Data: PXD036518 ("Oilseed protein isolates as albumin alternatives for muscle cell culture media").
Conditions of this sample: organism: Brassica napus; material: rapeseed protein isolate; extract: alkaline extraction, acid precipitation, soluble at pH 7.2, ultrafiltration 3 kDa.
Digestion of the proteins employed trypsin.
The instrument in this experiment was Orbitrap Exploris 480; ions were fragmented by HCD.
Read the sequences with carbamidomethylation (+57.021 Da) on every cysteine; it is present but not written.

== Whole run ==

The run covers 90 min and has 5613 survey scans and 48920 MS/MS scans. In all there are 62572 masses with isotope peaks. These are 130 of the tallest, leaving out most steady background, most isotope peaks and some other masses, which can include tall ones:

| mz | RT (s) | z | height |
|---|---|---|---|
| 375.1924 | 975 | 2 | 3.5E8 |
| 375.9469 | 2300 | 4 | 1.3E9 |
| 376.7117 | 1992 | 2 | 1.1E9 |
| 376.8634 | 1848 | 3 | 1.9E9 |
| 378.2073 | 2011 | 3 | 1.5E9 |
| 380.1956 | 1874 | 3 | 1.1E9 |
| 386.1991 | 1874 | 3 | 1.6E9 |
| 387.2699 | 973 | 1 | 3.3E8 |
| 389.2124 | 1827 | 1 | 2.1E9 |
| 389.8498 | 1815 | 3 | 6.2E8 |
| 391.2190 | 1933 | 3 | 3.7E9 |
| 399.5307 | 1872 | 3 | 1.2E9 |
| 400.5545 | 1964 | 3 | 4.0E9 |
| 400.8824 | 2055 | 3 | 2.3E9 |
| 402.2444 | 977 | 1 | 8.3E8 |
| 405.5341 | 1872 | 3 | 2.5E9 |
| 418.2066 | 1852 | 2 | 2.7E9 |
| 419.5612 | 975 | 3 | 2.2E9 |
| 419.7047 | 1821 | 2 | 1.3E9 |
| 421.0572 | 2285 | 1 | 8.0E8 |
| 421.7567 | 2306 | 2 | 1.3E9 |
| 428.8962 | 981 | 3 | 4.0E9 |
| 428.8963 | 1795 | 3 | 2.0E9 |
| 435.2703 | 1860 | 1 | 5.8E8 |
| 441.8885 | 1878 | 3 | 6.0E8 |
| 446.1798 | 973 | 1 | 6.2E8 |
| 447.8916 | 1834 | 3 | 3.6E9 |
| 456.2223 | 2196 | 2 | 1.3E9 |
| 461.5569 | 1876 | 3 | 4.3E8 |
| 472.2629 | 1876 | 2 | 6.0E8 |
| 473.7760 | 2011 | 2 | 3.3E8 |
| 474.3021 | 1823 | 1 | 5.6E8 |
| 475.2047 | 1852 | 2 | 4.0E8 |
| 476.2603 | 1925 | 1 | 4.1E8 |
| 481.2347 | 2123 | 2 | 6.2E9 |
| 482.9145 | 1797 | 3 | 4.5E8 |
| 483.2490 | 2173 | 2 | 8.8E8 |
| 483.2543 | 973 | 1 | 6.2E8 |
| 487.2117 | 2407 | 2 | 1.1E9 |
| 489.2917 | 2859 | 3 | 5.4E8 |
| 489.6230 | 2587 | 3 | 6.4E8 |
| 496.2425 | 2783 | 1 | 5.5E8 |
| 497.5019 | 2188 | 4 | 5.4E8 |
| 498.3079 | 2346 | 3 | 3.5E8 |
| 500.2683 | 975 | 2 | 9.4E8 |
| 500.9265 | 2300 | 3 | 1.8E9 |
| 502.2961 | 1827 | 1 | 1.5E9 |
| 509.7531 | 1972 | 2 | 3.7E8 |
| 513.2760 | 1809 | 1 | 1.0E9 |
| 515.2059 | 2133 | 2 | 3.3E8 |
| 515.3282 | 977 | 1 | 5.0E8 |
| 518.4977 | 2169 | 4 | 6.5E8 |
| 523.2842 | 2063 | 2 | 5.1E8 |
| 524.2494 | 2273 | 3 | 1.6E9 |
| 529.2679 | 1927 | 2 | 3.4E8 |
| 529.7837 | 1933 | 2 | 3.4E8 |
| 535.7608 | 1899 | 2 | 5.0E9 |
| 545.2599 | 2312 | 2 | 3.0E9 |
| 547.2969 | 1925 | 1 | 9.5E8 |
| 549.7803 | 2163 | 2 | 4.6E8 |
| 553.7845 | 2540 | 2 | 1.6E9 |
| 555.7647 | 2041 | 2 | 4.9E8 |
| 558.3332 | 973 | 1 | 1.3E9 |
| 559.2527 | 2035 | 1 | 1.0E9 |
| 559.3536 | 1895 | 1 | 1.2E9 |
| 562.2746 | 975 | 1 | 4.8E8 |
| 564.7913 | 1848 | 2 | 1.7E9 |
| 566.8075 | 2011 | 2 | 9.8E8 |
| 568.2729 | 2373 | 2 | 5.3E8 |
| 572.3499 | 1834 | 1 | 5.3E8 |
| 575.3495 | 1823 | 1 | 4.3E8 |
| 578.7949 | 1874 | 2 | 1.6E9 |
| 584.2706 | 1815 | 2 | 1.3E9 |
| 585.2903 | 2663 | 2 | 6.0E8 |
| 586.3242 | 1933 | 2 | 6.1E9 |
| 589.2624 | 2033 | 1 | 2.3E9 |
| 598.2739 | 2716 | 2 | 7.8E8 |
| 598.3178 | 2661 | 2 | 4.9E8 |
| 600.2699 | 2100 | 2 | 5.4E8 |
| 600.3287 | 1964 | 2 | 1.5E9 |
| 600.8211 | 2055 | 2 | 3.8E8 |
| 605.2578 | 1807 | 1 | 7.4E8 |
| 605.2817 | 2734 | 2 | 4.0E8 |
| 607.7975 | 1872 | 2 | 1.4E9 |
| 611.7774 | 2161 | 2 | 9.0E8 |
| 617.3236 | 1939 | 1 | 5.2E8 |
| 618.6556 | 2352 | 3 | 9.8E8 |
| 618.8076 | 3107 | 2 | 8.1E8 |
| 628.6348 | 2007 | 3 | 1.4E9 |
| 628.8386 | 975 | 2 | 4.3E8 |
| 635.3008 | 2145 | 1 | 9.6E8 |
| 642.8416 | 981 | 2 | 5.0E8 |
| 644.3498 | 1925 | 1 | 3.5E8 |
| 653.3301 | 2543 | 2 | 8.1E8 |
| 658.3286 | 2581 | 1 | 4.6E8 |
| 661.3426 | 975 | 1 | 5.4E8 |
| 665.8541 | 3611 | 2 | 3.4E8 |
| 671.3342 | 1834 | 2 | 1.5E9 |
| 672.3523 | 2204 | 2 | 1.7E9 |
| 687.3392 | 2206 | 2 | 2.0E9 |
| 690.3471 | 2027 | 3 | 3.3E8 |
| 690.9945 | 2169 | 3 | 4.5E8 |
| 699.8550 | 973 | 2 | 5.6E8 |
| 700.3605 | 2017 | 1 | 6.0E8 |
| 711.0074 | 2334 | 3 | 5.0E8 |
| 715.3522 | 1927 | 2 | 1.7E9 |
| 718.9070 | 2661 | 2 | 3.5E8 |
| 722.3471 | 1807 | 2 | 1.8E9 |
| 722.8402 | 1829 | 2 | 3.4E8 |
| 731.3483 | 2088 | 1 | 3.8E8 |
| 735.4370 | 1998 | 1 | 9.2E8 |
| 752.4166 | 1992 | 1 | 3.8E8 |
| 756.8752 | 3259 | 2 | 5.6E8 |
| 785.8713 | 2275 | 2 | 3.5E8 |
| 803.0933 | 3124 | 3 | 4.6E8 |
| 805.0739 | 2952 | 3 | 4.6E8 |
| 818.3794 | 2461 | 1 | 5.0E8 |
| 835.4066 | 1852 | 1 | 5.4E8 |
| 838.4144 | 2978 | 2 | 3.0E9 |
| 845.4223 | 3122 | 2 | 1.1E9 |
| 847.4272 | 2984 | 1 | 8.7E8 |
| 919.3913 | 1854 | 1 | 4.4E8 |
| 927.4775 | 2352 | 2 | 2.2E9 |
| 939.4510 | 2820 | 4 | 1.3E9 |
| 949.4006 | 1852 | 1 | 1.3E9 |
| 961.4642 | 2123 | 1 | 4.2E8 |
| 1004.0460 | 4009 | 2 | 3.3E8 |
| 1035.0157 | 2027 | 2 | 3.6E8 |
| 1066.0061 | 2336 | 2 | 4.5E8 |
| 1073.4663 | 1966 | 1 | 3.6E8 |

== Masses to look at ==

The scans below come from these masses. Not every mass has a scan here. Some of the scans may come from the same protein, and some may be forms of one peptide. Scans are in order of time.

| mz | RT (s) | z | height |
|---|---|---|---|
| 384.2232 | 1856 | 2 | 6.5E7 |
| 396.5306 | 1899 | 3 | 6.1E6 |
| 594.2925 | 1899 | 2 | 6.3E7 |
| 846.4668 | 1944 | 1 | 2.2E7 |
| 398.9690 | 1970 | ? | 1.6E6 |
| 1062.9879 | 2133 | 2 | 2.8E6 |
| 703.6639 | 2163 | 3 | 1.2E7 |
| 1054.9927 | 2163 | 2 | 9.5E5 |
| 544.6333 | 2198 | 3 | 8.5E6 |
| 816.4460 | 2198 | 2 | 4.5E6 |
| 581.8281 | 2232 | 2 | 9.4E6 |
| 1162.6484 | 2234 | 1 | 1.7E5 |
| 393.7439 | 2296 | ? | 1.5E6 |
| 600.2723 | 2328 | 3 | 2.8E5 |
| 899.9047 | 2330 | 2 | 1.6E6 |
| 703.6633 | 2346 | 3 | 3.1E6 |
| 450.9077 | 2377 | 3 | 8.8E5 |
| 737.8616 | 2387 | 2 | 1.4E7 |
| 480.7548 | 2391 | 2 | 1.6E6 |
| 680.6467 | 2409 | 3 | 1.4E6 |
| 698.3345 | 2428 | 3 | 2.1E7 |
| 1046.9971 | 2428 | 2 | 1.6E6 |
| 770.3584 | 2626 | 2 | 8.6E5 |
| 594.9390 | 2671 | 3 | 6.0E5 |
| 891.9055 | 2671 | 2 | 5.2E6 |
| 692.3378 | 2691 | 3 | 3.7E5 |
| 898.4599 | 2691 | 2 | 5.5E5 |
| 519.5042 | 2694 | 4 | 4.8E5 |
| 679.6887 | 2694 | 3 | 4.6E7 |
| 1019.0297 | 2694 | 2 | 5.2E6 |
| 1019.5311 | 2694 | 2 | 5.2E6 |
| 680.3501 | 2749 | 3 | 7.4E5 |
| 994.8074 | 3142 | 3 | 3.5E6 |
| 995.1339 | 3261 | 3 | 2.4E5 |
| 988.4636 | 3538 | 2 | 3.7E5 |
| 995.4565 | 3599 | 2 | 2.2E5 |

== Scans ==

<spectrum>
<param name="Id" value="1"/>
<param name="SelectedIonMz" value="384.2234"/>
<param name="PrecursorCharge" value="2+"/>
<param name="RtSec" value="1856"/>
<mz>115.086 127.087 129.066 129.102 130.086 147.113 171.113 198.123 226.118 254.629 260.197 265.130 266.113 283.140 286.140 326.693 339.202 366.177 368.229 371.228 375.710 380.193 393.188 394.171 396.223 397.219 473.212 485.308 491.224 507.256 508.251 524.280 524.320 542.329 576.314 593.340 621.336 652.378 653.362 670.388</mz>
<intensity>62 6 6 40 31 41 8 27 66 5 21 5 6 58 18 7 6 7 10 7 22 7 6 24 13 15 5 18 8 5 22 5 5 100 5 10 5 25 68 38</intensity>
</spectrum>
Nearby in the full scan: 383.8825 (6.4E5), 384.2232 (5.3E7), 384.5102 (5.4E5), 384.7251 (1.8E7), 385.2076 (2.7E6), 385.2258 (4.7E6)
Sequence: PQGPQLK, probability 0.99
Peaks accounted for: 129.10 = y1-H2O | 130.09 = y1-NH3 | 147.11 = y1 | 198.12 = a2 | 226.12 = b2 | 260.20 = y2 | 265.13 = b3-H2O | 266.11 = b3-NH3 | 283.14 = b3 | 339.20 = int(PQL) | 371.23 = y3-NH3 | 375.71 = parent-NH3(2+) | 380.19 = b4 | 396.22 = int(GPQL) | 485.31 = y4 | 491.22 = b5-NH3 | 508.25 = b5 | 542.33 = y5 | 593.34 = a6 | 621.34 = b6 | 653.36 = y6-NH3 | 670.39 = y6

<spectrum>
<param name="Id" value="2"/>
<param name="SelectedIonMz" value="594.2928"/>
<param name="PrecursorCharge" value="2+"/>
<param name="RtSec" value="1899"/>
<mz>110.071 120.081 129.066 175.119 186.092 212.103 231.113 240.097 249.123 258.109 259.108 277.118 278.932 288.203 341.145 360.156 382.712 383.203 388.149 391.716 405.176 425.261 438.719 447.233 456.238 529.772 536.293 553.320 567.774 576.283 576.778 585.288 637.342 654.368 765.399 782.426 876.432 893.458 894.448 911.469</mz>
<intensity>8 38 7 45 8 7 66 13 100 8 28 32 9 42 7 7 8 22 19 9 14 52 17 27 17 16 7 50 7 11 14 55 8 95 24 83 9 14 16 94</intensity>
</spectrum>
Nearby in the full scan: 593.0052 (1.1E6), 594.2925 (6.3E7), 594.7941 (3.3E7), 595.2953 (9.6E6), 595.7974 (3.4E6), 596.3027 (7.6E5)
Sequence: EFEQTQHLR, probability 0.99
Peaks accounted for: 110.07 = immonium H | 120.08 = immonium F | 175.12 = y1 | 240.10 = int(EQ-H2O) | 249.12 = a2 | 258.11 = int(EQ) | 259.11 = b2-H2O | 277.12 = b2 | 288.20 = y2 | 382.71 = y6-H2O(2+) | 383.20 = y6-NH3(2+) | 388.15 = b3-H2O | 391.72 = y6(2+) | 405.18 = int(FEQ) | 425.26 = y3 | 447.23 = y7-H2O(2+) | 456.24 = y7(2+) | 529.77 = y8(2+) | 536.29 = y4-NH3 | 553.32 = y4 | 585.29 = parent-H2O(2+) | 637.34 = y5-NH3 | 654.37 = y5 | 765.40 = y6-NH3 | 782.43 = y6 | 893.46 = y7-H2O | 894.45 = y7-NH3 | 911.47 = y7

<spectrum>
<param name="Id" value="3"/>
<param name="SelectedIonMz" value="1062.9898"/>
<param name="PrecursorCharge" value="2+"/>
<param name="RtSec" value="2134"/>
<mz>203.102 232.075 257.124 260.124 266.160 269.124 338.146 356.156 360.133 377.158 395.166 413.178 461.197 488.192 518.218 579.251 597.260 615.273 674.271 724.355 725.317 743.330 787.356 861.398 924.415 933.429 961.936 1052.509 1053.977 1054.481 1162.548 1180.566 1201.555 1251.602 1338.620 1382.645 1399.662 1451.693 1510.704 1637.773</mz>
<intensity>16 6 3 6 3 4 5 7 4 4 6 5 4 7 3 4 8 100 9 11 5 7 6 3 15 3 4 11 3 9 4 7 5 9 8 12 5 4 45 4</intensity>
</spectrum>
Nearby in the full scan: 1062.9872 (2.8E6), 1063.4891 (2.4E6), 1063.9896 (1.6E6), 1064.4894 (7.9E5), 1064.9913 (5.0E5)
Sequence: ACQQWIHM(ox)QATQP(ox)PSGPR, probability 0.10; alternatively ACQQWIHM(ox)QATQPPSGP(ox)R, probability 0.10; alternatively ACQQWIHM(ox)QATQPP(ox)SGPR, probability 0.10
The fragments leave the site open.
Fragments explained for the first candidate: 232.08 = b2 | 360.13 = b3 | 488.19 = b4 | 674.27 = b5 | 787.36 = b6 | 924.42 = b7 | 1053.98 = parent-H2O(2+) | 1054.48 = parent-NH3(2+) | 1201.56 = y11 | 1338.62 = y12 | 1451.69 = y13 | 1637.77 = y14

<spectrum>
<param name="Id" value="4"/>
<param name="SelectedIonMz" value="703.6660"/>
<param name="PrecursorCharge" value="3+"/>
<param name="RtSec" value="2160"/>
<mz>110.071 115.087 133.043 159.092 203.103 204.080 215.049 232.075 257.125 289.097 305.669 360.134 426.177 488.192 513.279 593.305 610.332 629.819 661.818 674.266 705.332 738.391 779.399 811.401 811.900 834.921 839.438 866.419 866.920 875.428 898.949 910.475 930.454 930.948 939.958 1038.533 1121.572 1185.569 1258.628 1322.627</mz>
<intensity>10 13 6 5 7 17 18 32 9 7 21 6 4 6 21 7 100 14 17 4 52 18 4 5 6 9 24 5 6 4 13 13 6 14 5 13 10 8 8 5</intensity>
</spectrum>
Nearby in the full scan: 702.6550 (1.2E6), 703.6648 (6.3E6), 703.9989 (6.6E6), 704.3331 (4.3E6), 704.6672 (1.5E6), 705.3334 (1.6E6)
Sequence: ACQQWIHM(ox)QATQPPSGPR, probability 0.99
Peaks accounted for: 110.07 = immonium H | 133.04 = immonium C(cam) | 159.09 = immonium W | 204.08 = a2 | 232.08 = b2 | 257.13 = int(QQ) | 289.10 = int(CQ) | 305.67 = y6(2+) | 360.13 = b3 | 488.19 = b4 | 513.28 = y5 | 593.31 = y6-NH3 | 610.33 = y6 | 629.82 = y12-CH4SO(2+) | 661.82 = y12(2+) | 674.27 = b5 | 738.39 = y7 | 779.40 = y14-CH4SO(2+) | 811.40 = y14(2+) | 811.90 = y14(2+) 13C | 839.44 = y8 | 866.42 = y15-H2O(2+) | 866.92 = y15-NH3(2+) | 875.43 = y15(2+) | 910.48 = y9 | 930.45 = y16-H2O(2+) | 930.95 = y16-NH3(2+) | 1038.53 = y10 | 1121.57 = y11-CH4SO | 1185.57 = y11 | 1258.63 = y12-CH4SO | 1322.63 = y12

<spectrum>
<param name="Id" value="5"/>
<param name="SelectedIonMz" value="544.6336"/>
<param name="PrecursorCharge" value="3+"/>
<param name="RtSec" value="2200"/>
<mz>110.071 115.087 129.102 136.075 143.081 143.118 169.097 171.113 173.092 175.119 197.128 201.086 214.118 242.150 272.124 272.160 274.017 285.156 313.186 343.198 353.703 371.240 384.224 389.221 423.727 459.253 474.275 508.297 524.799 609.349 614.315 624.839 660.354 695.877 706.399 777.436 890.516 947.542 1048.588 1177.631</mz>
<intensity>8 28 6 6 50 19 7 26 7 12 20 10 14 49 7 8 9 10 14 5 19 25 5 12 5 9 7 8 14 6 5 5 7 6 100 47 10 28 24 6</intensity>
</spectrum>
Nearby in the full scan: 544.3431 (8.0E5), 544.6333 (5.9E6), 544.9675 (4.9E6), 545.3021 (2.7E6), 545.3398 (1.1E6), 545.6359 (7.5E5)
Sequence: AAVAAAETGLAPTHPVR, probability 0.99
Peaks accounted for: 110.07 = immonium H | 115.09 = a2 | 143.08 = b2 | 143.12 = int(AV-CO) | 169.10 = int(AP) | 171.11 = int(AV) | 173.09 = int(AE-CO) | 175.12 = y1 | 197.13 = int(PV) | 201.09 = int(AE) | 214.12 = int(AAA) | 242.15 = b3 | 272.12 = int(AAE) | 272.16 = int(TGL) | 313.19 = b4 | 343.20 = int(TGLA) | 353.70 = y6(2+) | 371.24 = y3 | 384.22 = b5 | 389.22 = y7(2+) | 474.28 = y9(2+) | 508.30 = y4 | 524.80 = y10(2+) | 609.35 = y5 | 624.84 = y12(2+) | 660.35 = y13(2+) | 695.88 = y14(2+) | 706.40 = y6 | 777.44 = y7 | 890.52 = y8 | 947.54 = y9 | 1048.59 = y10 | 1177.63 = y11

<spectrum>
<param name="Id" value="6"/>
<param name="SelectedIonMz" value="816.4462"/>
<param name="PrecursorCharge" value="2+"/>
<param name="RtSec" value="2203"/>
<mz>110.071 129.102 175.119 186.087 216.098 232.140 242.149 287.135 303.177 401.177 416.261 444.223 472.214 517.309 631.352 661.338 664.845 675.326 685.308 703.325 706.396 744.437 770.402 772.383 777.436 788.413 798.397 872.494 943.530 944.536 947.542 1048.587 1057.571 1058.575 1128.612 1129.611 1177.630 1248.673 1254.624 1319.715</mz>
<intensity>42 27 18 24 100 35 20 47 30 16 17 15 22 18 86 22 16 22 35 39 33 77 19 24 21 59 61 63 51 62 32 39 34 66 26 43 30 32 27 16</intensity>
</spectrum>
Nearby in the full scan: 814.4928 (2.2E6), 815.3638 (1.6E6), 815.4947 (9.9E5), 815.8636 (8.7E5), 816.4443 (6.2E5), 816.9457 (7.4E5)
Same neutral mass as scan 5, at another charge and at about the same time. Shared peaks include scan 5's b3, y1, y6, y7, y9, y10 and y11.
Sequence: AAVAAAETGLAPTHPVR, probability 0.99
Peaks accounted for: 110.07 = immonium H | 175.12 = y1 | 242.15 = b3 | 706.40 = y6 | 777.44 = y7 | 947.54 = y9 | 1048.59 = y10 | 1177.63 = y11 | 1248.67 = y12 | 1319.72 = y13

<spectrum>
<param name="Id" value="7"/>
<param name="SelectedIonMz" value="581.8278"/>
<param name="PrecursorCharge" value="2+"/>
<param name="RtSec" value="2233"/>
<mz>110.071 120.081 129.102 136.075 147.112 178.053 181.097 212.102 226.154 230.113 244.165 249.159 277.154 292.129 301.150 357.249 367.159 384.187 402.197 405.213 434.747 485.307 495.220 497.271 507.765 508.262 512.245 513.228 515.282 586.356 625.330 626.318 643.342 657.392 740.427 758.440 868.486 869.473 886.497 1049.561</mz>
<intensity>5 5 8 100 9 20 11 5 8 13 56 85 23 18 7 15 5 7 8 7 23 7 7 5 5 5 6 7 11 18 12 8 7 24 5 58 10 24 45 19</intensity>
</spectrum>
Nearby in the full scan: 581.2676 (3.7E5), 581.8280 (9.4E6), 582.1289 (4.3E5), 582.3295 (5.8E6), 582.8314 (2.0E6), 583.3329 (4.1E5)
Sequence: IYQTATQLPK, probability 0.99
Peaks accounted for: 129.10 = y1-H2O | 136.08 = immonium Y | 147.11 = y1 | 212.10 = int(QT-H2O) | 226.15 = y2-H2O | 230.11 = int(QT) | 244.17 = y2 | 249.16 = a2 | 277.15 = b2 | 292.13 = int(YQ) | 301.15 = int(QTA) | 357.25 = y3 | 402.20 = int(QTAT) | 405.21 = b3 | 434.75 = y8-H2O(2+) | 485.31 = y4 | 586.36 = y5 | 657.39 = y6 | 740.43 = y7-H2O | 758.44 = y7 | 868.49 = y8-H2O | 869.47 = y8-NH3 | 886.50 = y8 | 1049.56 = y9

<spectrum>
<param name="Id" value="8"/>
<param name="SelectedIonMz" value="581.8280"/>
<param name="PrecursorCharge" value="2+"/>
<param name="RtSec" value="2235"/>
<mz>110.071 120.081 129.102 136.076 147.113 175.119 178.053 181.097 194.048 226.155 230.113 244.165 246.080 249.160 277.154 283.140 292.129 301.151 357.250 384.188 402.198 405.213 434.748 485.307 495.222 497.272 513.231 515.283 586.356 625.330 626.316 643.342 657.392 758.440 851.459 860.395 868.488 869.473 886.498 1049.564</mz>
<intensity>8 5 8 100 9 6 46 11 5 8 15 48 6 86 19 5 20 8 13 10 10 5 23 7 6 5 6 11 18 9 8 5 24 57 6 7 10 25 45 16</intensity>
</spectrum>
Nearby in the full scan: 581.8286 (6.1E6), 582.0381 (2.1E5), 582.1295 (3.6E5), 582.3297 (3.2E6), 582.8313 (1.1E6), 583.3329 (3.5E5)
Same precursor as scan 7 and at about the same time. Recurring here: scan 7's y2, y3, y4, y5, y6, y7, y8 and y9.
Sequence: IYQTATQLPK, probability 0.99
Peaks accounted for: 129.10 = y1-H2O | 136.08 = immonium Y | 147.11 = y1 | 226.16 = y2-H2O | 230.11 = int(QT) | 244.17 = y2 | 249.16 = a2 | 277.15 = b2 | 283.14 = int(QTA-H2O) | 292.13 = int(YQ) | 301.15 = int(QTA) | 357.25 = y3 | 402.20 = int(QTAT) | 405.21 = b3 | 434.75 = y8-H2O(2+) | 485.31 = y4 | 586.36 = y5 | 657.39 = y6 | 758.44 = y7 | 868.49 = y8-H2O | 869.47 = y8-NH3 | 886.50 = y8 | 1049.56 = y9

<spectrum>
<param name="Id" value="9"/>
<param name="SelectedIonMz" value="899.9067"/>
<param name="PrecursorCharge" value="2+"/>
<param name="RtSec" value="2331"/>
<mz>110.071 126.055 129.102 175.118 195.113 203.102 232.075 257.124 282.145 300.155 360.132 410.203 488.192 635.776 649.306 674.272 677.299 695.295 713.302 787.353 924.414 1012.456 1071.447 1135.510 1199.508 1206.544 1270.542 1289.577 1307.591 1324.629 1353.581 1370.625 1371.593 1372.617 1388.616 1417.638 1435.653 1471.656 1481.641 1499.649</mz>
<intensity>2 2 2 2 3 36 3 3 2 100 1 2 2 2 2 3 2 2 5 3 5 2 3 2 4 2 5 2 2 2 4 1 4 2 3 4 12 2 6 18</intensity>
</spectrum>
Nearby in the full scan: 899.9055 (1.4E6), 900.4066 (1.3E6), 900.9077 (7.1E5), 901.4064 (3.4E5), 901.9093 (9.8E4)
Against scan 4, this peptide measures about 310.18 Da lighter. Shared peaks include that scan's b2, b3, b4 and b5. Moved by the same mass: scan 4's y5 to 203.10 (y2 here), y6 to 300.16 (y3 here), y12 to 1012.46 (y9 here).
Sequence: ACQQWIHM(ox)QATQPPS, probability 0.99
Peaks accounted for: 110.07 = immonium H | 195.11 = int(PP) | 203.10 = y2 | 232.08 = b2 | 257.12 = int(QQ) | 282.15 = y3-H2O | 300.16 = y3 | 360.13 = b3 | 410.20 = y4-H2O | 488.19 = b4 | 635.78 = b10(2+) | 674.27 = b5 | 677.30 = b11-H2O(2+) | 787.35 = b6 | 924.41 = b7 | 1012.46 = y9 | 1071.45 = b8 | 1135.51 = b9-CH4SO | 1199.51 = b9 | 1206.54 = b10-CH4SO | 1270.54 = b10 | 1307.59 = b11-CH4SO | 1353.58 = b11-H2O | 1371.59 = b11 | 1435.65 = b12-CH4SO | 1471.66 = a12 | 1481.64 = b12-H2O | 1499.65 = b12

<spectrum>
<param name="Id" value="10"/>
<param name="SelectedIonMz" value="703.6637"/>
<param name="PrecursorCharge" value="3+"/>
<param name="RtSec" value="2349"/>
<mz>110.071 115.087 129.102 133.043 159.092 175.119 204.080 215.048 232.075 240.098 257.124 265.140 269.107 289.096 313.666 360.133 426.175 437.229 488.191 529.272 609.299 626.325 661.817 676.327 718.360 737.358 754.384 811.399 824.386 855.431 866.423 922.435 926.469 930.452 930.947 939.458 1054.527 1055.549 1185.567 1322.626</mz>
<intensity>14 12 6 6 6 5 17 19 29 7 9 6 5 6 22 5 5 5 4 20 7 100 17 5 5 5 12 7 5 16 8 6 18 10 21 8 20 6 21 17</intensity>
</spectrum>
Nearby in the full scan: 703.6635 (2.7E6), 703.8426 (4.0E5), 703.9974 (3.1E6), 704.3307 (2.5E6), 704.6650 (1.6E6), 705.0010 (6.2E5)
Sequence: ACQQWIHMQATQPPSGP(ox)R, probability 0.50; alternatively ACQQWIHMQATQPP(ox)SGPR, probability 0.50
The fragments leave the site open.
Fragments explained for the first candidate: 110.07 = immonium H | 133.04 = immonium C(cam) | 159.09 = immonium W | 175.12 = y1 | 204.08 = a2 | 232.08 = b2 | 257.12 = int(QQ) | 265.14 = y5(2+) | 269.11 = int(HM) | 289.10 = int(CQ) | 313.67 = y6(2+) | 360.13 = b3 | 437.23 = int(WIH) | 488.19 = b4 | 529.27 = y5 | 609.30 = y6-NH3 | 626.33 = y6 | 661.82 = y12(2+) | 718.36 = y13(2+) | 737.36 = y7-NH3 | 754.38 = y7 | 811.40 = y14(2+) | 855.43 = y8 | 866.42 = y15-H2O(2+) | 926.47 = y9 | 930.45 = y16-H2O(2+) | 930.95 = y16-NH3(2+) | 939.46 = y16(2+) | 1054.53 = y10 | 1185.57 = y11 | 1322.63 = y12

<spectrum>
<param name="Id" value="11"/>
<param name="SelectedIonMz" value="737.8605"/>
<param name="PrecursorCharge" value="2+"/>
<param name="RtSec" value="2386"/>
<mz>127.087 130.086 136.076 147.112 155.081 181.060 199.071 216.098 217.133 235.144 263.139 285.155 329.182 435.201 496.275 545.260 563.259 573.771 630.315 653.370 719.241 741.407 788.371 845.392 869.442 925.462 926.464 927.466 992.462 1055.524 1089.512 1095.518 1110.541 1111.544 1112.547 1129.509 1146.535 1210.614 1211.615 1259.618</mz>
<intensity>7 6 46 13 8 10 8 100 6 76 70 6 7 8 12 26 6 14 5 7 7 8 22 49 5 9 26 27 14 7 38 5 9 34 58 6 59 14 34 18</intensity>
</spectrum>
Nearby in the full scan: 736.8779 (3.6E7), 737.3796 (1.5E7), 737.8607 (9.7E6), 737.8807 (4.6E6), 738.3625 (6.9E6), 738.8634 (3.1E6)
Sequence: SQIGPFGPQQCQK, probability 0.99
Peaks accounted for: 127.09 = int(GP-CO) | 130.09 = y1-NH3 | 147.11 = y1 | 155.08 = int(GP) | 199.07 = b2-NH3 | 216.10 = b2 | 329.18 = b3 | 435.20 = y3 | 545.26 = y9(2+) | 563.26 = y4 | 573.77 = y10(2+) | 788.37 = y6 | 845.39 = y7 | 992.46 = y8 | 1089.51 = y9 | 1129.51 = y10-NH3 | 1146.54 = y10 | 1259.62 = y11

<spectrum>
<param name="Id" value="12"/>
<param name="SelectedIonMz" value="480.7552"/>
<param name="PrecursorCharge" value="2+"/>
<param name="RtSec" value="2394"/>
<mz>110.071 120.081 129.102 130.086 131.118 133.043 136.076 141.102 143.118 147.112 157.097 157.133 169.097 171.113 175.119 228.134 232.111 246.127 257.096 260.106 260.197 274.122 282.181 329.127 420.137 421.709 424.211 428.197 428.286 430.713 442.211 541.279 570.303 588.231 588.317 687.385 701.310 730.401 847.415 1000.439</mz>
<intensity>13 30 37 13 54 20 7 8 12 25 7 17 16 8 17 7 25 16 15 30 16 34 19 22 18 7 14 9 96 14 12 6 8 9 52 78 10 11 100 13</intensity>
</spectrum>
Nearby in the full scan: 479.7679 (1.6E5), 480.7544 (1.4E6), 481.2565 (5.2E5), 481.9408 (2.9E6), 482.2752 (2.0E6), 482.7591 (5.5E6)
Sequence: ICVCPALK, probability 0.99
Peaks accounted for: 129.10 = y1-H2O | 130.09 = y1-NH3 | 133.04 = immonium C(cam) | 141.10 = int(PA-CO) | 147.11 = y1 | 169.10 = int(PA) | 232.11 = int(CV-CO) | 246.13 = a2 | 260.11 = int(CV) | 260.20 = y2 | 274.12 = b2 | 282.18 = int(PAL) | 329.13 = int(CPA) | 420.14 = int(CVC) | 424.21 = y7(2+) | 428.20 = int(VCPA) | 428.29 = y4 | 442.21 = int(CPAL) | 588.32 = y5 | 687.39 = y6 | 701.31 = b6 | 847.42 = y7

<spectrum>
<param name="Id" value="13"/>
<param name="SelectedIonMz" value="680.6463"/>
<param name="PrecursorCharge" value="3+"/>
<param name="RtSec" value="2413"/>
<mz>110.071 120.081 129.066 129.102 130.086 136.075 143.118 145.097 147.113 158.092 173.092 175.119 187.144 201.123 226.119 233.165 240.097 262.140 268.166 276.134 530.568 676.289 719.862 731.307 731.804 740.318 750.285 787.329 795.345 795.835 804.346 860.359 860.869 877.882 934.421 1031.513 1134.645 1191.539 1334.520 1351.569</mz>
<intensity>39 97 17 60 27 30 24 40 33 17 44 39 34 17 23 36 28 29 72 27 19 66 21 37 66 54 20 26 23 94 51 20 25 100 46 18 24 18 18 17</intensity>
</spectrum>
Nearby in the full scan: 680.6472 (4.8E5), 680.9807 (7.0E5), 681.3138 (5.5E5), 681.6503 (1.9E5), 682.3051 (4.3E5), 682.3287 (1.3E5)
Sequence: ATLFQQCCNELRQEDK, probability 0.99
Peaks accounted for: 120.08 = immonium F | 129.10 = y1-H2O | 130.09 = y1-NH3 | 145.10 = a2 | 147.11 = y1 | 173.09 = b2 | 262.14 = y2 | 268.17 = b3-H2O | 276.13 = int(FQ) | 676.29 = y10(2+) | 731.31 = y11-H2O(2+) | 731.80 = y11-NH3(2+) | 740.32 = y11(2+) | 795.35 = y12-H2O(2+) | 795.84 = y12-NH3(2+) | 804.35 = y12(2+) | 877.88 = y13(2+) | 934.42 = y14(2+) | 1031.51 = y8 | 1191.54 = y9 | 1351.57 = y10

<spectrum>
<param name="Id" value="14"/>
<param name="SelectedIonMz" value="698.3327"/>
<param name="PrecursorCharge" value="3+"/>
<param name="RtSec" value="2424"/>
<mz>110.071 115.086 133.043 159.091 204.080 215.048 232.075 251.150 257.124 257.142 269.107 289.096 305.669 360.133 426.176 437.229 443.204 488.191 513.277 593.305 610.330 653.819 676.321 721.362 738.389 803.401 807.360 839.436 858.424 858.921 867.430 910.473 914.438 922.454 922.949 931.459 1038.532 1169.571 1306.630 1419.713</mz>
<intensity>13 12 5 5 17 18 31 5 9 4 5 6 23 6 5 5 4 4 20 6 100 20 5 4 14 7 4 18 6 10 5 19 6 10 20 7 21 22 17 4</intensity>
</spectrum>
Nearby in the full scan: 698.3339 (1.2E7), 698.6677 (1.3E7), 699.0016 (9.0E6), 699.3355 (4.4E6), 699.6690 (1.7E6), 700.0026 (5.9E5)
Compared with scan 4, this peptide measures about 16.00 Da lighter. Recurring here: scan 4's b4, y5, y6, y6(2+), y7, y8, y9 and y10. Shifted by that mass, divided by the ion's charge: that scan's y11 to 1169.57, y12 to 1306.63, y12(2+) to 653.82, y14(2+) to 803.40, y15(2+) to 867.43.
Sequence: ACQQWIHMQATQPPSGPR, probability 0.99
Peaks accounted for: 110.07 = immonium H | 133.04 = immonium C(cam) | 159.09 = immonium W | 204.08 = a2 | 232.08 = b2 | 251.15 = int(IH) | 257.12 = int(QQ) | 257.14 = y5(2+) | 269.11 = int(HM) | 289.10 = int(CQ) | 305.67 = y6(2+) | 360.13 = b3 | 437.23 = int(WIH) | 443.20 = int(QQW) | 488.19 = b4 | 513.28 = y5 | 593.31 = y6-NH3 | 610.33 = y6 | 653.82 = y12(2+) | 721.36 = y7-NH3 | 738.39 = y7 | 803.40 = y14(2+) | 839.44 = y8 | 858.42 = y15-H2O(2+) | 858.92 = y15-NH3(2+) | 867.43 = y15(2+) | 910.47 = y9 | 922.45 = y16-H2O(2+) | 922.95 = y16-NH3(2+) | 931.46 = y16(2+) | 1038.53 = y10 | 1169.57 = y11 | 1306.63 = y12 | 1419.71 = y13

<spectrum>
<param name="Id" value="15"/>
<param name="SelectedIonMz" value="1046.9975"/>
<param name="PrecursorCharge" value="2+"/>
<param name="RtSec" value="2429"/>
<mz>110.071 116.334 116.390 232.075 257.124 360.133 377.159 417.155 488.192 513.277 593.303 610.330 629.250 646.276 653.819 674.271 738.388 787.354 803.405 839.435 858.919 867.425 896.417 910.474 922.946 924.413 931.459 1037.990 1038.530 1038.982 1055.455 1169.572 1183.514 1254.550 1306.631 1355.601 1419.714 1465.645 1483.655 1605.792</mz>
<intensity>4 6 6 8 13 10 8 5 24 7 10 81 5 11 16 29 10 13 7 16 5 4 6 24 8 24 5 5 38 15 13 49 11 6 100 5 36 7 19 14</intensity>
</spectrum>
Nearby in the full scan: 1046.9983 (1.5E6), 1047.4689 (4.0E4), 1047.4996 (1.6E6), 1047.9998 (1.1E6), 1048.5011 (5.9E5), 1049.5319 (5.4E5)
Same neutral mass as scan 14, at another charge and at about the same time. The peaks in common include scan 14's y10, y11, y12, y12(2+), y13, y14(2+), y15(2+) and y16(2+).
Sequence: ACQQWIHMQATQPPSGPR, probability 0.99
Peaks accounted for: 110.07 = immonium H | 232.08 = b2 | 257.12 = int(QQ) | 360.13 = b3 | 417.16 = int(CQQ) | 488.19 = b4 | 513.28 = y5 | 593.30 = y6-NH3 | 610.33 = y6 | 646.28 = a5 | 653.82 = y12(2+) | 674.27 = b5 | 738.39 = y7 | 787.35 = b6 | 803.41 = y14(2+) | 839.44 = y8 | 858.92 = y15-NH3(2+) | 867.43 = y15(2+) | 896.42 = a7 | 910.47 = y9 | 922.95 = y16-NH3(2+) | 924.41 = b7 | 931.46 = y16(2+) | 1037.99 = parent-H2O(2+) | 1038.53 = y10 | 1055.46 = b8 | 1169.57 = y11 | 1183.51 = b9 | 1254.55 = b10 | 1306.63 = y12 | 1355.60 = b11 | 1419.71 = y13 | 1465.65 = b12-H2O | 1483.66 = b12 | 1605.79 = y14

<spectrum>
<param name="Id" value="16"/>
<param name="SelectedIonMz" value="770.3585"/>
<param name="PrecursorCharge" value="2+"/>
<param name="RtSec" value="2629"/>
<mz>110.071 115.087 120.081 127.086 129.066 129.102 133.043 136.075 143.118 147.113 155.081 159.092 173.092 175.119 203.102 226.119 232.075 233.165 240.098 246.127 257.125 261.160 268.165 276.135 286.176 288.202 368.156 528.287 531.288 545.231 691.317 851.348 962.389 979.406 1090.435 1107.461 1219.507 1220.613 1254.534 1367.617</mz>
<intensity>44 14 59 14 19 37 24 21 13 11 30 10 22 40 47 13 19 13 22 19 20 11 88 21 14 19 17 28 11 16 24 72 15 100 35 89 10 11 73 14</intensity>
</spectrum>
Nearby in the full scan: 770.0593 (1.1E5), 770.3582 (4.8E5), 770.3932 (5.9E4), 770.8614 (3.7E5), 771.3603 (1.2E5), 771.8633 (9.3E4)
Compared with scan 13, this peptide measures about 500.21 Da lighter. The peaks in common include that scan's b2. Moved by the same mass: scan 13's y8 to 531.29 (y4 here), y9 to 691.32 (y5 here), y10 to 851.35 (y6 here).
Sequence: ATLFQQCCNELR, probability 0.99
Peaks accounted for: 120.08 = immonium F | 133.04 = immonium C(cam) | 155.08 = b2-H2O | 173.09 = b2 | 175.12 = y1 | 233.17 = int(LF-CO) | 257.13 = int(QQ) | 261.16 = int(LF) | 268.17 = b3-H2O | 276.14 = int(FQ) | 286.18 = b3 | 288.20 = y2 | 531.29 = y4 | 545.23 = y8-H2O(2+) | 691.32 = y5 | 851.35 = y6 | 979.41 = y7 | 1090.44 = y8-NH3 | 1107.46 = y8 | 1254.53 = y9 | 1367.62 = y10

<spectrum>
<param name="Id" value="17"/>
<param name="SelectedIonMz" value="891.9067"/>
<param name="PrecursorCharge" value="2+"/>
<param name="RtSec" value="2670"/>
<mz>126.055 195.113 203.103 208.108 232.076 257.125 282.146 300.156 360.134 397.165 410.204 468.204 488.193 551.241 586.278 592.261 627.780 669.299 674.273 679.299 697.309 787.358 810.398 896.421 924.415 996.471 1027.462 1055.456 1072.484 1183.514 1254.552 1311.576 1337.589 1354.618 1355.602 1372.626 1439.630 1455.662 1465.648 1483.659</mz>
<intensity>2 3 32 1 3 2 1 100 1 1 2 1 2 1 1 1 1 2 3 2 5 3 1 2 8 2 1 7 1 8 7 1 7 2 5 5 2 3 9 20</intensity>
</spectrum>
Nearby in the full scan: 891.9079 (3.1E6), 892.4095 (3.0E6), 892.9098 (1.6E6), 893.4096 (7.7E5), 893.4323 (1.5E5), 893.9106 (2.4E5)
Compared with scan 9, the neutral mass is about 16.00 Da lighter. Shared peaks include scan 9's b2, b3, b4, b5, b6, b7, y2 and y3. Shifted by that mass, divided by the ion's charge: that scan's b8 to 1055.46, b9 to 1183.51, b10 to 1254.55, b10(2+) to 627.78, b11 to 1355.60.
Sequence: ACQQWIHMQATQPPS, probability 0.99
Peaks accounted for: 195.11 = int(PP) | 203.10 = y2 | 232.08 = b2 | 257.13 = int(QQ) | 282.15 = y3-H2O | 300.16 = y3 | 360.13 = b3 | 397.17 = int(HMQ) | 410.20 = y4-H2O | 468.20 = int(HMQA) | 488.19 = b4 | 592.26 = b9(2+) | 627.78 = b10(2+) | 669.30 = b11-H2O(2+) | 674.27 = b5 | 787.36 = b6 | 896.42 = a7 | 924.42 = b7 | 1027.46 = a8 | 1055.46 = b8 | 1183.51 = b9 | 1254.55 = b10 | 1337.59 = b11-H2O | 1355.60 = b11 | 1455.66 = a12 | 1465.65 = b12-H2O | 1483.66 = b12

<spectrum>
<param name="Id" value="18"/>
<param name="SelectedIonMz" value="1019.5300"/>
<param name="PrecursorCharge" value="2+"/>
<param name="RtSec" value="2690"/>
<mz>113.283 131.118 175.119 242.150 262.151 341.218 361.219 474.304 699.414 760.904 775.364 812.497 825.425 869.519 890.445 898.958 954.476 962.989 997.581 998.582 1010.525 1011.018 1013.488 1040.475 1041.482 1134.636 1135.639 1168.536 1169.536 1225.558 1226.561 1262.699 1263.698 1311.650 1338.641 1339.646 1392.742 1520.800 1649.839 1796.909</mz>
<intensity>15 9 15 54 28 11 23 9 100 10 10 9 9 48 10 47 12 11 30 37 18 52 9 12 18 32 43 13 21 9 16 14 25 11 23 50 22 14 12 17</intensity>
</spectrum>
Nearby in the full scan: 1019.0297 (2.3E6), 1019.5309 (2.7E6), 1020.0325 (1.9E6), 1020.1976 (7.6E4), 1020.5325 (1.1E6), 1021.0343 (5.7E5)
Sequence: IQFEQEQHQ(deam)GLPQIVSR, probability 0.60; alternatively IQFEQEQ(deam)HQGLPQIVSR, probability 0.25
The fragments leave the site open.
Fragments explained for the first candidate: 175.12 = y1 | 242.15 = b2 | 262.15 = y2 | 361.22 = y3 | 474.30 = y4 | 699.41 = y6 | 760.90 = y13(2+) | 775.36 = b6 | 812.50 = y7 | 825.43 = y14(2+) | 869.52 = y8 | 890.45 = y15-NH3(2+) | 898.96 = y15(2+) | 954.48 = y16-NH3(2+) | 962.99 = y16(2+) | 998.58 = y9 | 1010.53 = parent-H2O(2+) | 1011.02 = parent-NH3(2+) | 1040.48 = b8 | 1135.64 = y10 | 1169.54 = b9 | 1226.56 = b10 | 1263.70 = y11 | 1311.65 = a11 | 1339.65 = b11 | 1392.74 = y12 | 1520.80 = y13 | 1649.84 = y14 | 1796.91 = y15

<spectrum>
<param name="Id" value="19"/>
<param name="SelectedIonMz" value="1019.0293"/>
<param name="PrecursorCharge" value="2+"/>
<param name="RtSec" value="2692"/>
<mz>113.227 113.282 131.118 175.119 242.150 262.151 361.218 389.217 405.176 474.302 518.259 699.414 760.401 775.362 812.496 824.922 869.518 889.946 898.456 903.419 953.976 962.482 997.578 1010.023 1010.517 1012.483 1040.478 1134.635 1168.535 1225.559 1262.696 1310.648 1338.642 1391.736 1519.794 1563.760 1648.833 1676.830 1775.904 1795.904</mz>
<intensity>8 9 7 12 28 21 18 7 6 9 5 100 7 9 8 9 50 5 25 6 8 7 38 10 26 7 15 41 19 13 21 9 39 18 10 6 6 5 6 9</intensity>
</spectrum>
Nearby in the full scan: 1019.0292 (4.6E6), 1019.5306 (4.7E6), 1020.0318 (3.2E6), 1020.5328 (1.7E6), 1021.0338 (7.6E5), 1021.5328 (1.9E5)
Sequence: IQFEQEQHQGLPQIVSR, probability 0.99
Peaks accounted for: 175.12 = y1 | 242.15 = b2 | 262.15 = y2 | 361.22 = y3 | 389.22 = b3 | 405.18 = int(QFE) | 474.30 = y4 | 518.26 = b4 | 699.41 = y6 | 760.40 = y13(2+) | 775.36 = b6 | 812.50 = y7 | 824.92 = y14(2+) | 869.52 = y8 | 889.95 = y15-NH3(2+) | 898.46 = y15(2+) | 903.42 = b7 | 953.98 = y16-NH3(2+) | 962.48 = y16(2+) | 997.58 = y9 | 1010.02 = parent-H2O(2+) | 1010.52 = parent-NH3(2+) | 1012.48 = a8 | 1040.48 = b8 | 1134.64 = y10 | 1168.54 = b9 | 1225.56 = b10 | 1262.70 = y11 | 1310.65 = a11 | 1338.64 = b11 | 1391.74 = y12 | 1519.79 = y13 | 1563.76 = b13 | 1648.83 = y14 | 1676.83 = b14 | 1775.90 = b15 | 1795.90 = y15

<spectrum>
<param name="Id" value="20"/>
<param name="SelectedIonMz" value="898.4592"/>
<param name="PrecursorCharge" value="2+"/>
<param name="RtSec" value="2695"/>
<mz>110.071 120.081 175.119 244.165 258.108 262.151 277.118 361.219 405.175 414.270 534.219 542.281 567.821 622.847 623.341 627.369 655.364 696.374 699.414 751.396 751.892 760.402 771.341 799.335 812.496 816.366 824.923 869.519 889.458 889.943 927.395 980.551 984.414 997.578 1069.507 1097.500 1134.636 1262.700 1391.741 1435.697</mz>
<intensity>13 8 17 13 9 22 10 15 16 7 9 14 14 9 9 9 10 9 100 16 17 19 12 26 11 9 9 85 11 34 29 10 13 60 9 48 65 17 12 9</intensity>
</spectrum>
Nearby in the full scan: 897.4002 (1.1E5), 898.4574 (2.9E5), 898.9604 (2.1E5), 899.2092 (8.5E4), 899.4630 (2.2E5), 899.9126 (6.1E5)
Against scan 19, this peptide measures about 241.14 Da lighter. Shared peaks include that scan's y7, y8, y9, y10, y11, y12, y13(2+) and y14(2+). Shifted by that mass: scan 19's b4 to 277.12 (b2 here), b6 to 534.22 (b4 here), b8 to 799.34 (b6 here), b9 to 927.40 (b7 here), b10 to 984.41 (b8 here).
Sequence: FEQEQHQGLPQIVSR, probability 0.99
Peaks accounted for: 110.07 = immonium H | 120.08 = immonium F | 175.12 = y1 | 258.11 = int(EQ) | 262.15 = y2 | 277.12 = b2 | 361.22 = y3 | 405.18 = b3 | 534.22 = b4 | 567.82 = y10(2+) | 622.85 = y11-H2O(2+) | 623.34 = y11-NH3(2+) | 696.37 = y12(2+) | 699.41 = y6 | 751.40 = y13-H2O(2+) | 751.89 = y13-NH3(2+) | 760.40 = y13(2+) | 771.34 = a6 | 799.34 = b6 | 812.50 = y7 | 824.92 = y14(2+) | 869.52 = y8 | 889.46 = parent-H2O(2+) | 889.94 = parent-NH3(2+) | 927.40 = b7 | 980.55 = y9-NH3 | 984.41 = b8 | 997.58 = y9 | 1069.51 = a9 | 1097.50 = b9 | 1134.64 = y10 | 1262.70 = y11 | 1391.74 = y12 | 1435.70 = b12

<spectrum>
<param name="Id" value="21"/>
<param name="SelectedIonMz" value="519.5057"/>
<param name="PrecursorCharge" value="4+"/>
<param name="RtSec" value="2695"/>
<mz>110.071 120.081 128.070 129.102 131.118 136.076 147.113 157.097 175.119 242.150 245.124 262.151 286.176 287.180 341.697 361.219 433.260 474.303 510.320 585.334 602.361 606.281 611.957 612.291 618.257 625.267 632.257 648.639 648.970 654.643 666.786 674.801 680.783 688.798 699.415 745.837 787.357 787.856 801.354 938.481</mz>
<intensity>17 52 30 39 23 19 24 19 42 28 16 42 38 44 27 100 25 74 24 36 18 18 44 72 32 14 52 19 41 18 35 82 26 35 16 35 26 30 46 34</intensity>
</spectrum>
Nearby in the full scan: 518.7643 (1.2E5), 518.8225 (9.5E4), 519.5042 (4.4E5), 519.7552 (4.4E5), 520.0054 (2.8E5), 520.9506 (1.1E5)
Compared with scan 19, the neutral mass is about 37.95 Da heavier. Shared peaks include scan 19's b2, y1, y2, y3, y4 and y6.
Sequence: IQFEQEQHQGLPQIVSR + a calcium ion in place of two protons (+37.947 Da) (site open), probability 0.90
Peaks accounted for: 110.07 = immonium H | 120.08 = immonium F | 175.12 = y1 | 242.15 = b2 | 245.12 = y2-NH3 | 262.15 = y2 | 341.70 = y6-NH3(2+) | 361.22 = y3 | 474.30 = y4 | 585.33 = y5-NH3 | 602.36 = y5 | 611.96 = y15(3+) | 612.29 = y15(3+) 13C | 632.26 = b10(2+) | 654.64 = y16(3+) | 688.80 = b11(2+) | 699.42 = y6 | 801.35 = b13(2+)

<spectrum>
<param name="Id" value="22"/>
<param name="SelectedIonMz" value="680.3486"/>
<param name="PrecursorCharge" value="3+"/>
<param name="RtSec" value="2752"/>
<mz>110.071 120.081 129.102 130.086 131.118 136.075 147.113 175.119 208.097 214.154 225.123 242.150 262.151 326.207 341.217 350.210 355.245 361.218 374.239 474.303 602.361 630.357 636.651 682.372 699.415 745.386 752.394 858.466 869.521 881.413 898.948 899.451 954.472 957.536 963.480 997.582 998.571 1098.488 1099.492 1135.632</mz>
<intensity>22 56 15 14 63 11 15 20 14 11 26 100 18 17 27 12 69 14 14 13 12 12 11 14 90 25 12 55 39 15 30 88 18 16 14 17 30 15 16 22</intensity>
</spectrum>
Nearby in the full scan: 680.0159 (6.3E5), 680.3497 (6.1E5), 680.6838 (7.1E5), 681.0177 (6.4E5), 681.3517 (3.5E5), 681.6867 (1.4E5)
Sequence: IQFEQEQHQ(deam)GLPQIVSR with an M+1 precursor, probability 0.65; alternatively IQFEQEQ(deam)HQGLPQIVSR with an M+1 precursor, probability 0.15
Fragments explained for the first candidate: 110.07 = immonium H | 120.08 = immonium F | 175.12 = y1 | 214.15 = a2 | 225.12 = b2-NH3 | 242.15 = b2 | 262.15 = y2 | 341.22 = int(QIV) | 350.21 = y6(2+) | 361.22 = y3 | 474.30 = y4 | 602.36 = y5 | 699.42 = y6 | 869.52 = y8 | 898.95 = y15(2+) | 899.45 = y15(2+) 13C | 954.47 = y16-NH3(2+) | 998.57 = y9

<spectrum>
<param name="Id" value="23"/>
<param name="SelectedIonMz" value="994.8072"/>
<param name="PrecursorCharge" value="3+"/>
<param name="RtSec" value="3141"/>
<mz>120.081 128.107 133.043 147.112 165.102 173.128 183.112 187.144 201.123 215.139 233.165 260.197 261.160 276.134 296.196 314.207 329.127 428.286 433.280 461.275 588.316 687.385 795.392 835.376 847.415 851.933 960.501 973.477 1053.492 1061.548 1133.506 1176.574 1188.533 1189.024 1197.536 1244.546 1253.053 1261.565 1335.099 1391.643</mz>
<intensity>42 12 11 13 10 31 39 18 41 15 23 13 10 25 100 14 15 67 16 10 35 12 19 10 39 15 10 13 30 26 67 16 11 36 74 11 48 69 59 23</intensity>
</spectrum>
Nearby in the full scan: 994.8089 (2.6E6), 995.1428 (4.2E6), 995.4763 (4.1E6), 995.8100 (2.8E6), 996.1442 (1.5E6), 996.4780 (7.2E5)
Compared with scan 12, this peptide measures about 2021.90 Da heavier. Recurring here: scan 12's y1, y2, y4, y5, y6 and y7.
Sequence: VTLFQQCCNELRQEDTICVCPALK, probability 0.99
Peaks accounted for: 120.08 = immonium F | 133.04 = immonium C(cam) | 147.11 = y1 | 173.13 = a2 | 183.11 = b2-H2O | 187.14 = int(TL-CO) | 201.12 = b2 | 215.14 = int(TL) | 233.17 = int(LF-CO) | 260.20 = y2 | 261.16 = int(LF) | 276.13 = int(FQ) | 296.20 = b3-H2O | 314.21 = b3 | 329.13 = int(CPA) | 428.29 = y4 | 433.28 = a4 | 461.28 = b4 | 588.32 = y5 | 687.39 = y6 | 795.39 = y13(2+) | 847.42 = y7 | 851.93 = y14(2+) | 960.50 = y8 | 973.48 = y16(2+) | 1053.49 = y17(2+) | 1061.55 = y9 | 1133.51 = y18(2+) | 1176.57 = y10 | 1188.53 = y19-H2O(2+) | 1197.54 = y19(2+) | 1253.05 = y20-NH3(2+) | 1261.57 = y20(2+) | 1335.10 = y21(2+) | 1391.64 = y22(2+)

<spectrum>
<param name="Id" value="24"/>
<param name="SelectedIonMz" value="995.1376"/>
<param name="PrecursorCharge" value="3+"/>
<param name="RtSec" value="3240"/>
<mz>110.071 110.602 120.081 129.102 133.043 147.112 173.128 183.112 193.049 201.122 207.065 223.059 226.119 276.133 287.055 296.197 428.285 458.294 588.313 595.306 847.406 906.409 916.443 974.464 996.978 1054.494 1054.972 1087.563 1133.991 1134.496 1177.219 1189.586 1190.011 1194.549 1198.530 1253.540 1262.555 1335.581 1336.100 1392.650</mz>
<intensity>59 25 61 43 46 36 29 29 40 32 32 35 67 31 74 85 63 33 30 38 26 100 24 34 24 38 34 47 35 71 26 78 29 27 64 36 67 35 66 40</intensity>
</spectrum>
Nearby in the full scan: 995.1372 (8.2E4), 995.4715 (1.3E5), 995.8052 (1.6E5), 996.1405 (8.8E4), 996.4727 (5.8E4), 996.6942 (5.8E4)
Against scan 23, this peptide measures about 0.99 Da heavier. The peaks in common include that scan's b2, y1, y4, y5 and y7. Moved by the same mass, divided by the ion's charge: that scan's y18(2+) to 1133.99, y21(2+) to 1335.58.
Sequence: VTLFQQCCN(deam)ELRQEDTICVCPALK, probability 0.75; alternatively VTLFQQCCNELRQ(deam)EDTICVCPALK, probability 0.05; alternatively VTLFQQCCNELRQEDTICVCPALK with an M+1 precursor, probability 0.05
Fragments explained for the first candidate: 120.08 = immonium F | 129.10 = y1-H2O | 133.04 = immonium C(cam) | 147.11 = y1 | 173.13 = a2 | 183.11 = b2-H2O | 201.12 = b2 | 296.20 = b3-H2O | 428.29 = y4 | 588.31 = y5 | 847.41 = y7 | 916.44 = y15(2+) | 1133.99 = y18(2+) | 1134.50 = y18(2+) 13C | 1190.01 = b19-NH3(2+) | 1198.53 = b19(2+) | 1253.54 = y20-NH3(2+) | 1335.58 = y21(2+)

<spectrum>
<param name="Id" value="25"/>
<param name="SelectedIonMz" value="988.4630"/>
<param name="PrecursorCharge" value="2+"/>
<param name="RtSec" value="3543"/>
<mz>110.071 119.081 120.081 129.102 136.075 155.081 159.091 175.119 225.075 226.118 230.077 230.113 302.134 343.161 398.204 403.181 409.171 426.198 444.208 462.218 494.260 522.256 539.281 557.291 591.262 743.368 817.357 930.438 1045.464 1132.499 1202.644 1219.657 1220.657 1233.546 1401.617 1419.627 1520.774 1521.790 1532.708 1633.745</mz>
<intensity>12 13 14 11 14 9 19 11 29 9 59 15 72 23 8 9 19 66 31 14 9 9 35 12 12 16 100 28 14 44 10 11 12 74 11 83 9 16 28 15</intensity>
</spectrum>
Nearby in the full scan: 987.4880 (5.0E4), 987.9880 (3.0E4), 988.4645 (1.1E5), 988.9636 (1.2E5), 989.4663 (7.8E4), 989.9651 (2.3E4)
Sequence: DNLTLWTSDLPEEGEEK, probability 0.99
Peaks accounted for: 129.10 = y1-H2O | 159.09 = immonium W | 230.08 = b2 | 343.16 = b3 | 426.20 = b4-H2O | 444.21 = b4 | 462.22 = y4 | 539.28 = b5-H2O | 557.29 = b5 | 591.26 = y5 | 743.37 = b6 | 817.36 = y7 | 930.44 = y8 | 1045.46 = y9 | 1132.50 = y10 | 1233.55 = y11 | 1401.62 = y12-H2O | 1419.63 = y12 | 1532.71 = y13 | 1633.75 = y14

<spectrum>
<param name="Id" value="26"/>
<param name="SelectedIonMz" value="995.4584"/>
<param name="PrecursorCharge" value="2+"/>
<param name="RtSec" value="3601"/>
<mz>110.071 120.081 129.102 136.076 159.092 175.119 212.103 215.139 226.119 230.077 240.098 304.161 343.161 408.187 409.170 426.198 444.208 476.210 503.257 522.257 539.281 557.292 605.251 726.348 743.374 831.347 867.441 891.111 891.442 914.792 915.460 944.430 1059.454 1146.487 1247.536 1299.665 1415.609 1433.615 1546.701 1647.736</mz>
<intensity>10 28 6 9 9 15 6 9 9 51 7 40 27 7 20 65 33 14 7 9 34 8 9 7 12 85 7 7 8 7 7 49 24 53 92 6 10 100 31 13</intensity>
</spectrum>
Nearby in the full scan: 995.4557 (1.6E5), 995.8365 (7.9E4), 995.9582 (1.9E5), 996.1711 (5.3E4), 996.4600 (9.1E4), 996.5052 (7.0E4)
Sequence: DNLTLWTSDLPEEGDER, probability 0.99
Peaks accounted for: 159.09 = immonium W | 175.12 = y1 | 215.14 = int(LT) | 230.08 = b2 | 304.16 = y2 | 343.16 = b3 | 426.20 = b4-H2O | 444.21 = b4 | 476.21 = y4 | 539.28 = b5-H2O | 557.29 = b5 | 605.25 = y5 | 726.35 = b6-NH3 | 743.37 = b6 | 831.35 = y7 | 944.43 = y8 | 1059.45 = y9 | 1146.49 = y10 | 1247.54 = y11 | 1415.61 = y12-H2O | 1433.62 = y12 | 1546.70 = y13 | 1647.74 = y14

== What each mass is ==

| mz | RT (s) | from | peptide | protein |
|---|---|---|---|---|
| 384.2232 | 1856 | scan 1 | PQGPQLK | Bifunctional inhibitor/plant lipid transfer protein/seed storage helical domain-containing protein (A0ABQ7Y893) |
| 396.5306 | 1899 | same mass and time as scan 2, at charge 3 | EFEQTQHLR | Bifunctional inhibitor/plant lipid transfer protein/seed storage helical domain-containing protein (A0ABQ7Y893) |
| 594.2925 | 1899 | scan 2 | EFEQTQHLR | Bifunctional inhibitor/plant lipid transfer protein/seed storage helical domain-containing protein (A0ABQ7Y893) |
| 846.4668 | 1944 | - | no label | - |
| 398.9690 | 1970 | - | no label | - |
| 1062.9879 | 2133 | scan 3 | ACQQWIHM(ox)QATQP(ox)PSGPR (only a guess) | Bifunctional inhibitor/plant lipid transfer protein/seed storage helical domain-containing protein (A0ABQ7Y893), if the peptide is right |
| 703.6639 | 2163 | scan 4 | ACQQWIHM(ox)QATQPPSGPR | Bifunctional inhibitor/plant lipid transfer protein/seed storage helical domain-containing protein (A0ABQ7Y893) |
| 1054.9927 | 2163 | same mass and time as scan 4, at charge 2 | ACQQWIHM(ox)QATQPPSGPR | Bifunctional inhibitor/plant lipid transfer protein/seed storage helical domain-containing protein (A0ABQ7Y893) |
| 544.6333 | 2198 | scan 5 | AAVAAAETGLAPTHPVR | MBD domain-containing protein (A0ABQ7YLX8) |
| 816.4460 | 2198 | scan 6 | AAVAAAETGLAPTHPVR | MBD domain-containing protein (A0ABQ7YLX8) |
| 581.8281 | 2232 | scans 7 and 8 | IYQTATQLPK | a variant or close relative of Bifunctional inhibitor/plant lipid transfer protein/seed storage helical domain-containing protein (A0ABQ7Y893) |
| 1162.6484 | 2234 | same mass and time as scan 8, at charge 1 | IYQTATQLPK | a variant or close relative of Bifunctional inhibitor/plant lipid transfer protein/seed storage helical domain-containing protein (A0ABQ7Y893) |
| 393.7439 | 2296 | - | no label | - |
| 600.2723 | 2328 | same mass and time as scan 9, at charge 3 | ACQQWIHM(ox)QATQPPS | Bifunctional inhibitor/plant lipid transfer protein/seed storage helical domain-containing protein (A0ABQ7Y893) |
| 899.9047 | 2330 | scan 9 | ACQQWIHM(ox)QATQPPS | Bifunctional inhibitor/plant lipid transfer protein/seed storage helical domain-containing protein (A0ABQ7Y893) |
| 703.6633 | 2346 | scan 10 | ACQQWIHMQATQPPSGP(ox)R (site uncertain) | Bifunctional inhibitor/plant lipid transfer protein/seed storage helical domain-containing protein (A0ABQ7Y893) |
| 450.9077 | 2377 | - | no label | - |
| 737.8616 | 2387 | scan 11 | SQIGPFGPQQCQK | Bifunctional inhibitor/plant lipid transfer protein/seed storage helical domain-containing protein (A0ABQ7Y893) |
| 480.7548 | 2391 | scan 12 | ICVCPALK | Bifunctional inhibitor/plant lipid transfer protein/seed storage helical domain-containing protein (A0ABQ7Y893) |
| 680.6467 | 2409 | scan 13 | ATLFQQCCNELRQEDK | a variant or close relative of Bifunctional inhibitor/plant lipid transfer protein/seed storage helical domain-containing protein (A0ABQ7Y893) |
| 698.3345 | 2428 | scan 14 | ACQQWIHMQATQPPSGPR | Bifunctional inhibitor/plant lipid transfer protein/seed storage helical domain-containing protein (A0ABQ7Y893) |
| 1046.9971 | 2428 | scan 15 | ACQQWIHMQATQPPSGPR | Bifunctional inhibitor/plant lipid transfer protein/seed storage helical domain-containing protein (A0ABQ7Y893) |
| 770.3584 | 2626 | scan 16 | ATLFQQCCNELR | a variant or close relative of Bifunctional inhibitor/plant lipid transfer protein/seed storage helical domain-containing protein (A0ABQ7Y893) |
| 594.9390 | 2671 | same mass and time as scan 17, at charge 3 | ACQQWIHMQATQPPS | Bifunctional inhibitor/plant lipid transfer protein/seed storage helical domain-containing protein (A0ABQ7Y893) |
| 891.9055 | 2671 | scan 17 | ACQQWIHMQATQPPS | Bifunctional inhibitor/plant lipid transfer protein/seed storage helical domain-containing protein (A0ABQ7Y893) |
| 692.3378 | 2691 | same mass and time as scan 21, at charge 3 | IQFEQEQHQGLPQIVSR and a calcium ion in place of two protons (+37.947 Da), position not fixed by the fragments | Bifunctional inhibitor/plant lipid transfer protein/seed storage helical domain-containing protein (A0ABQ7Y893) |
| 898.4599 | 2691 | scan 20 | FEQEQHQGLPQIVSR | Bifunctional inhibitor/plant lipid transfer protein/seed storage helical domain-containing protein (A0ABQ7Y893) |
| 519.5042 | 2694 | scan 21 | IQFEQEQHQGLPQIVSR with a calcium ion in place of two protons (+37.947 Da) (unlocalised) | Bifunctional inhibitor/plant lipid transfer protein/seed storage helical domain-containing protein (A0ABQ7Y893) |
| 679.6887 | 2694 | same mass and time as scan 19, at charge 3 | IQFEQEQHQGLPQIVSR | Bifunctional inhibitor/plant lipid transfer protein/seed storage helical domain-containing protein (A0ABQ7Y893) |
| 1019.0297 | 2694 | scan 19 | IQFEQEQHQGLPQIVSR | Bifunctional inhibitor/plant lipid transfer protein/seed storage helical domain-containing protein (A0ABQ7Y893) |
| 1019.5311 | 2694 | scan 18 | IQFEQEQHQ(deam)GLPQIVSR (site uncertain) | Bifunctional inhibitor/plant lipid transfer protein/seed storage helical domain-containing protein (A0ABQ7Y893) |
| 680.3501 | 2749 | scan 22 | IQFEQEQHQ(deam)GLPQIVSR with an M+1 precursor (uncertain) | Bifunctional inhibitor/plant lipid transfer protein/seed storage helical domain-containing protein (A0ABQ7Y893) |
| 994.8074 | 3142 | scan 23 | VTLFQQCCNELRQEDTICVCPALK | Bifunctional inhibitor/plant lipid transfer protein/seed storage helical domain-containing protein (A0ABQ7Y893) |
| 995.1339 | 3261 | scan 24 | VTLFQQCCN(deam)ELRQEDTICVCPALK (modification uncertain) | Bifunctional inhibitor/plant lipid transfer protein/seed storage helical domain-containing protein (A0ABQ7Y893) |
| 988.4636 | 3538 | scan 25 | DNLTLWTSDLPEEGEEK | MBD domain-containing protein (A0ABQ7YLX8) |
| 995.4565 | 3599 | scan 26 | DNLTLWTSDLPEEGDER | a variant or close relative of MBD domain-containing protein (A0ABQ7YLX8) |

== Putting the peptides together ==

- Scans 1, 2, 4, 7, 8, 9, 10, 11, 12, 13, 14, 15, 16, 17, 18, 19, 20, 21, 22, 23 and 24: 12 peptides of Bifunctional inhibitor/plant lipid transfer protein/seed storage helical domain-containing protein (HID58_080652, A0ABQ7Y893) or of its close relatives. Scan 3 may belong here too.
- Scans 5, 6, 25 and 26: 3 peptides of MBD domain-containing protein (HID58_075654, A0ABQ7YLX8) or of its close relatives.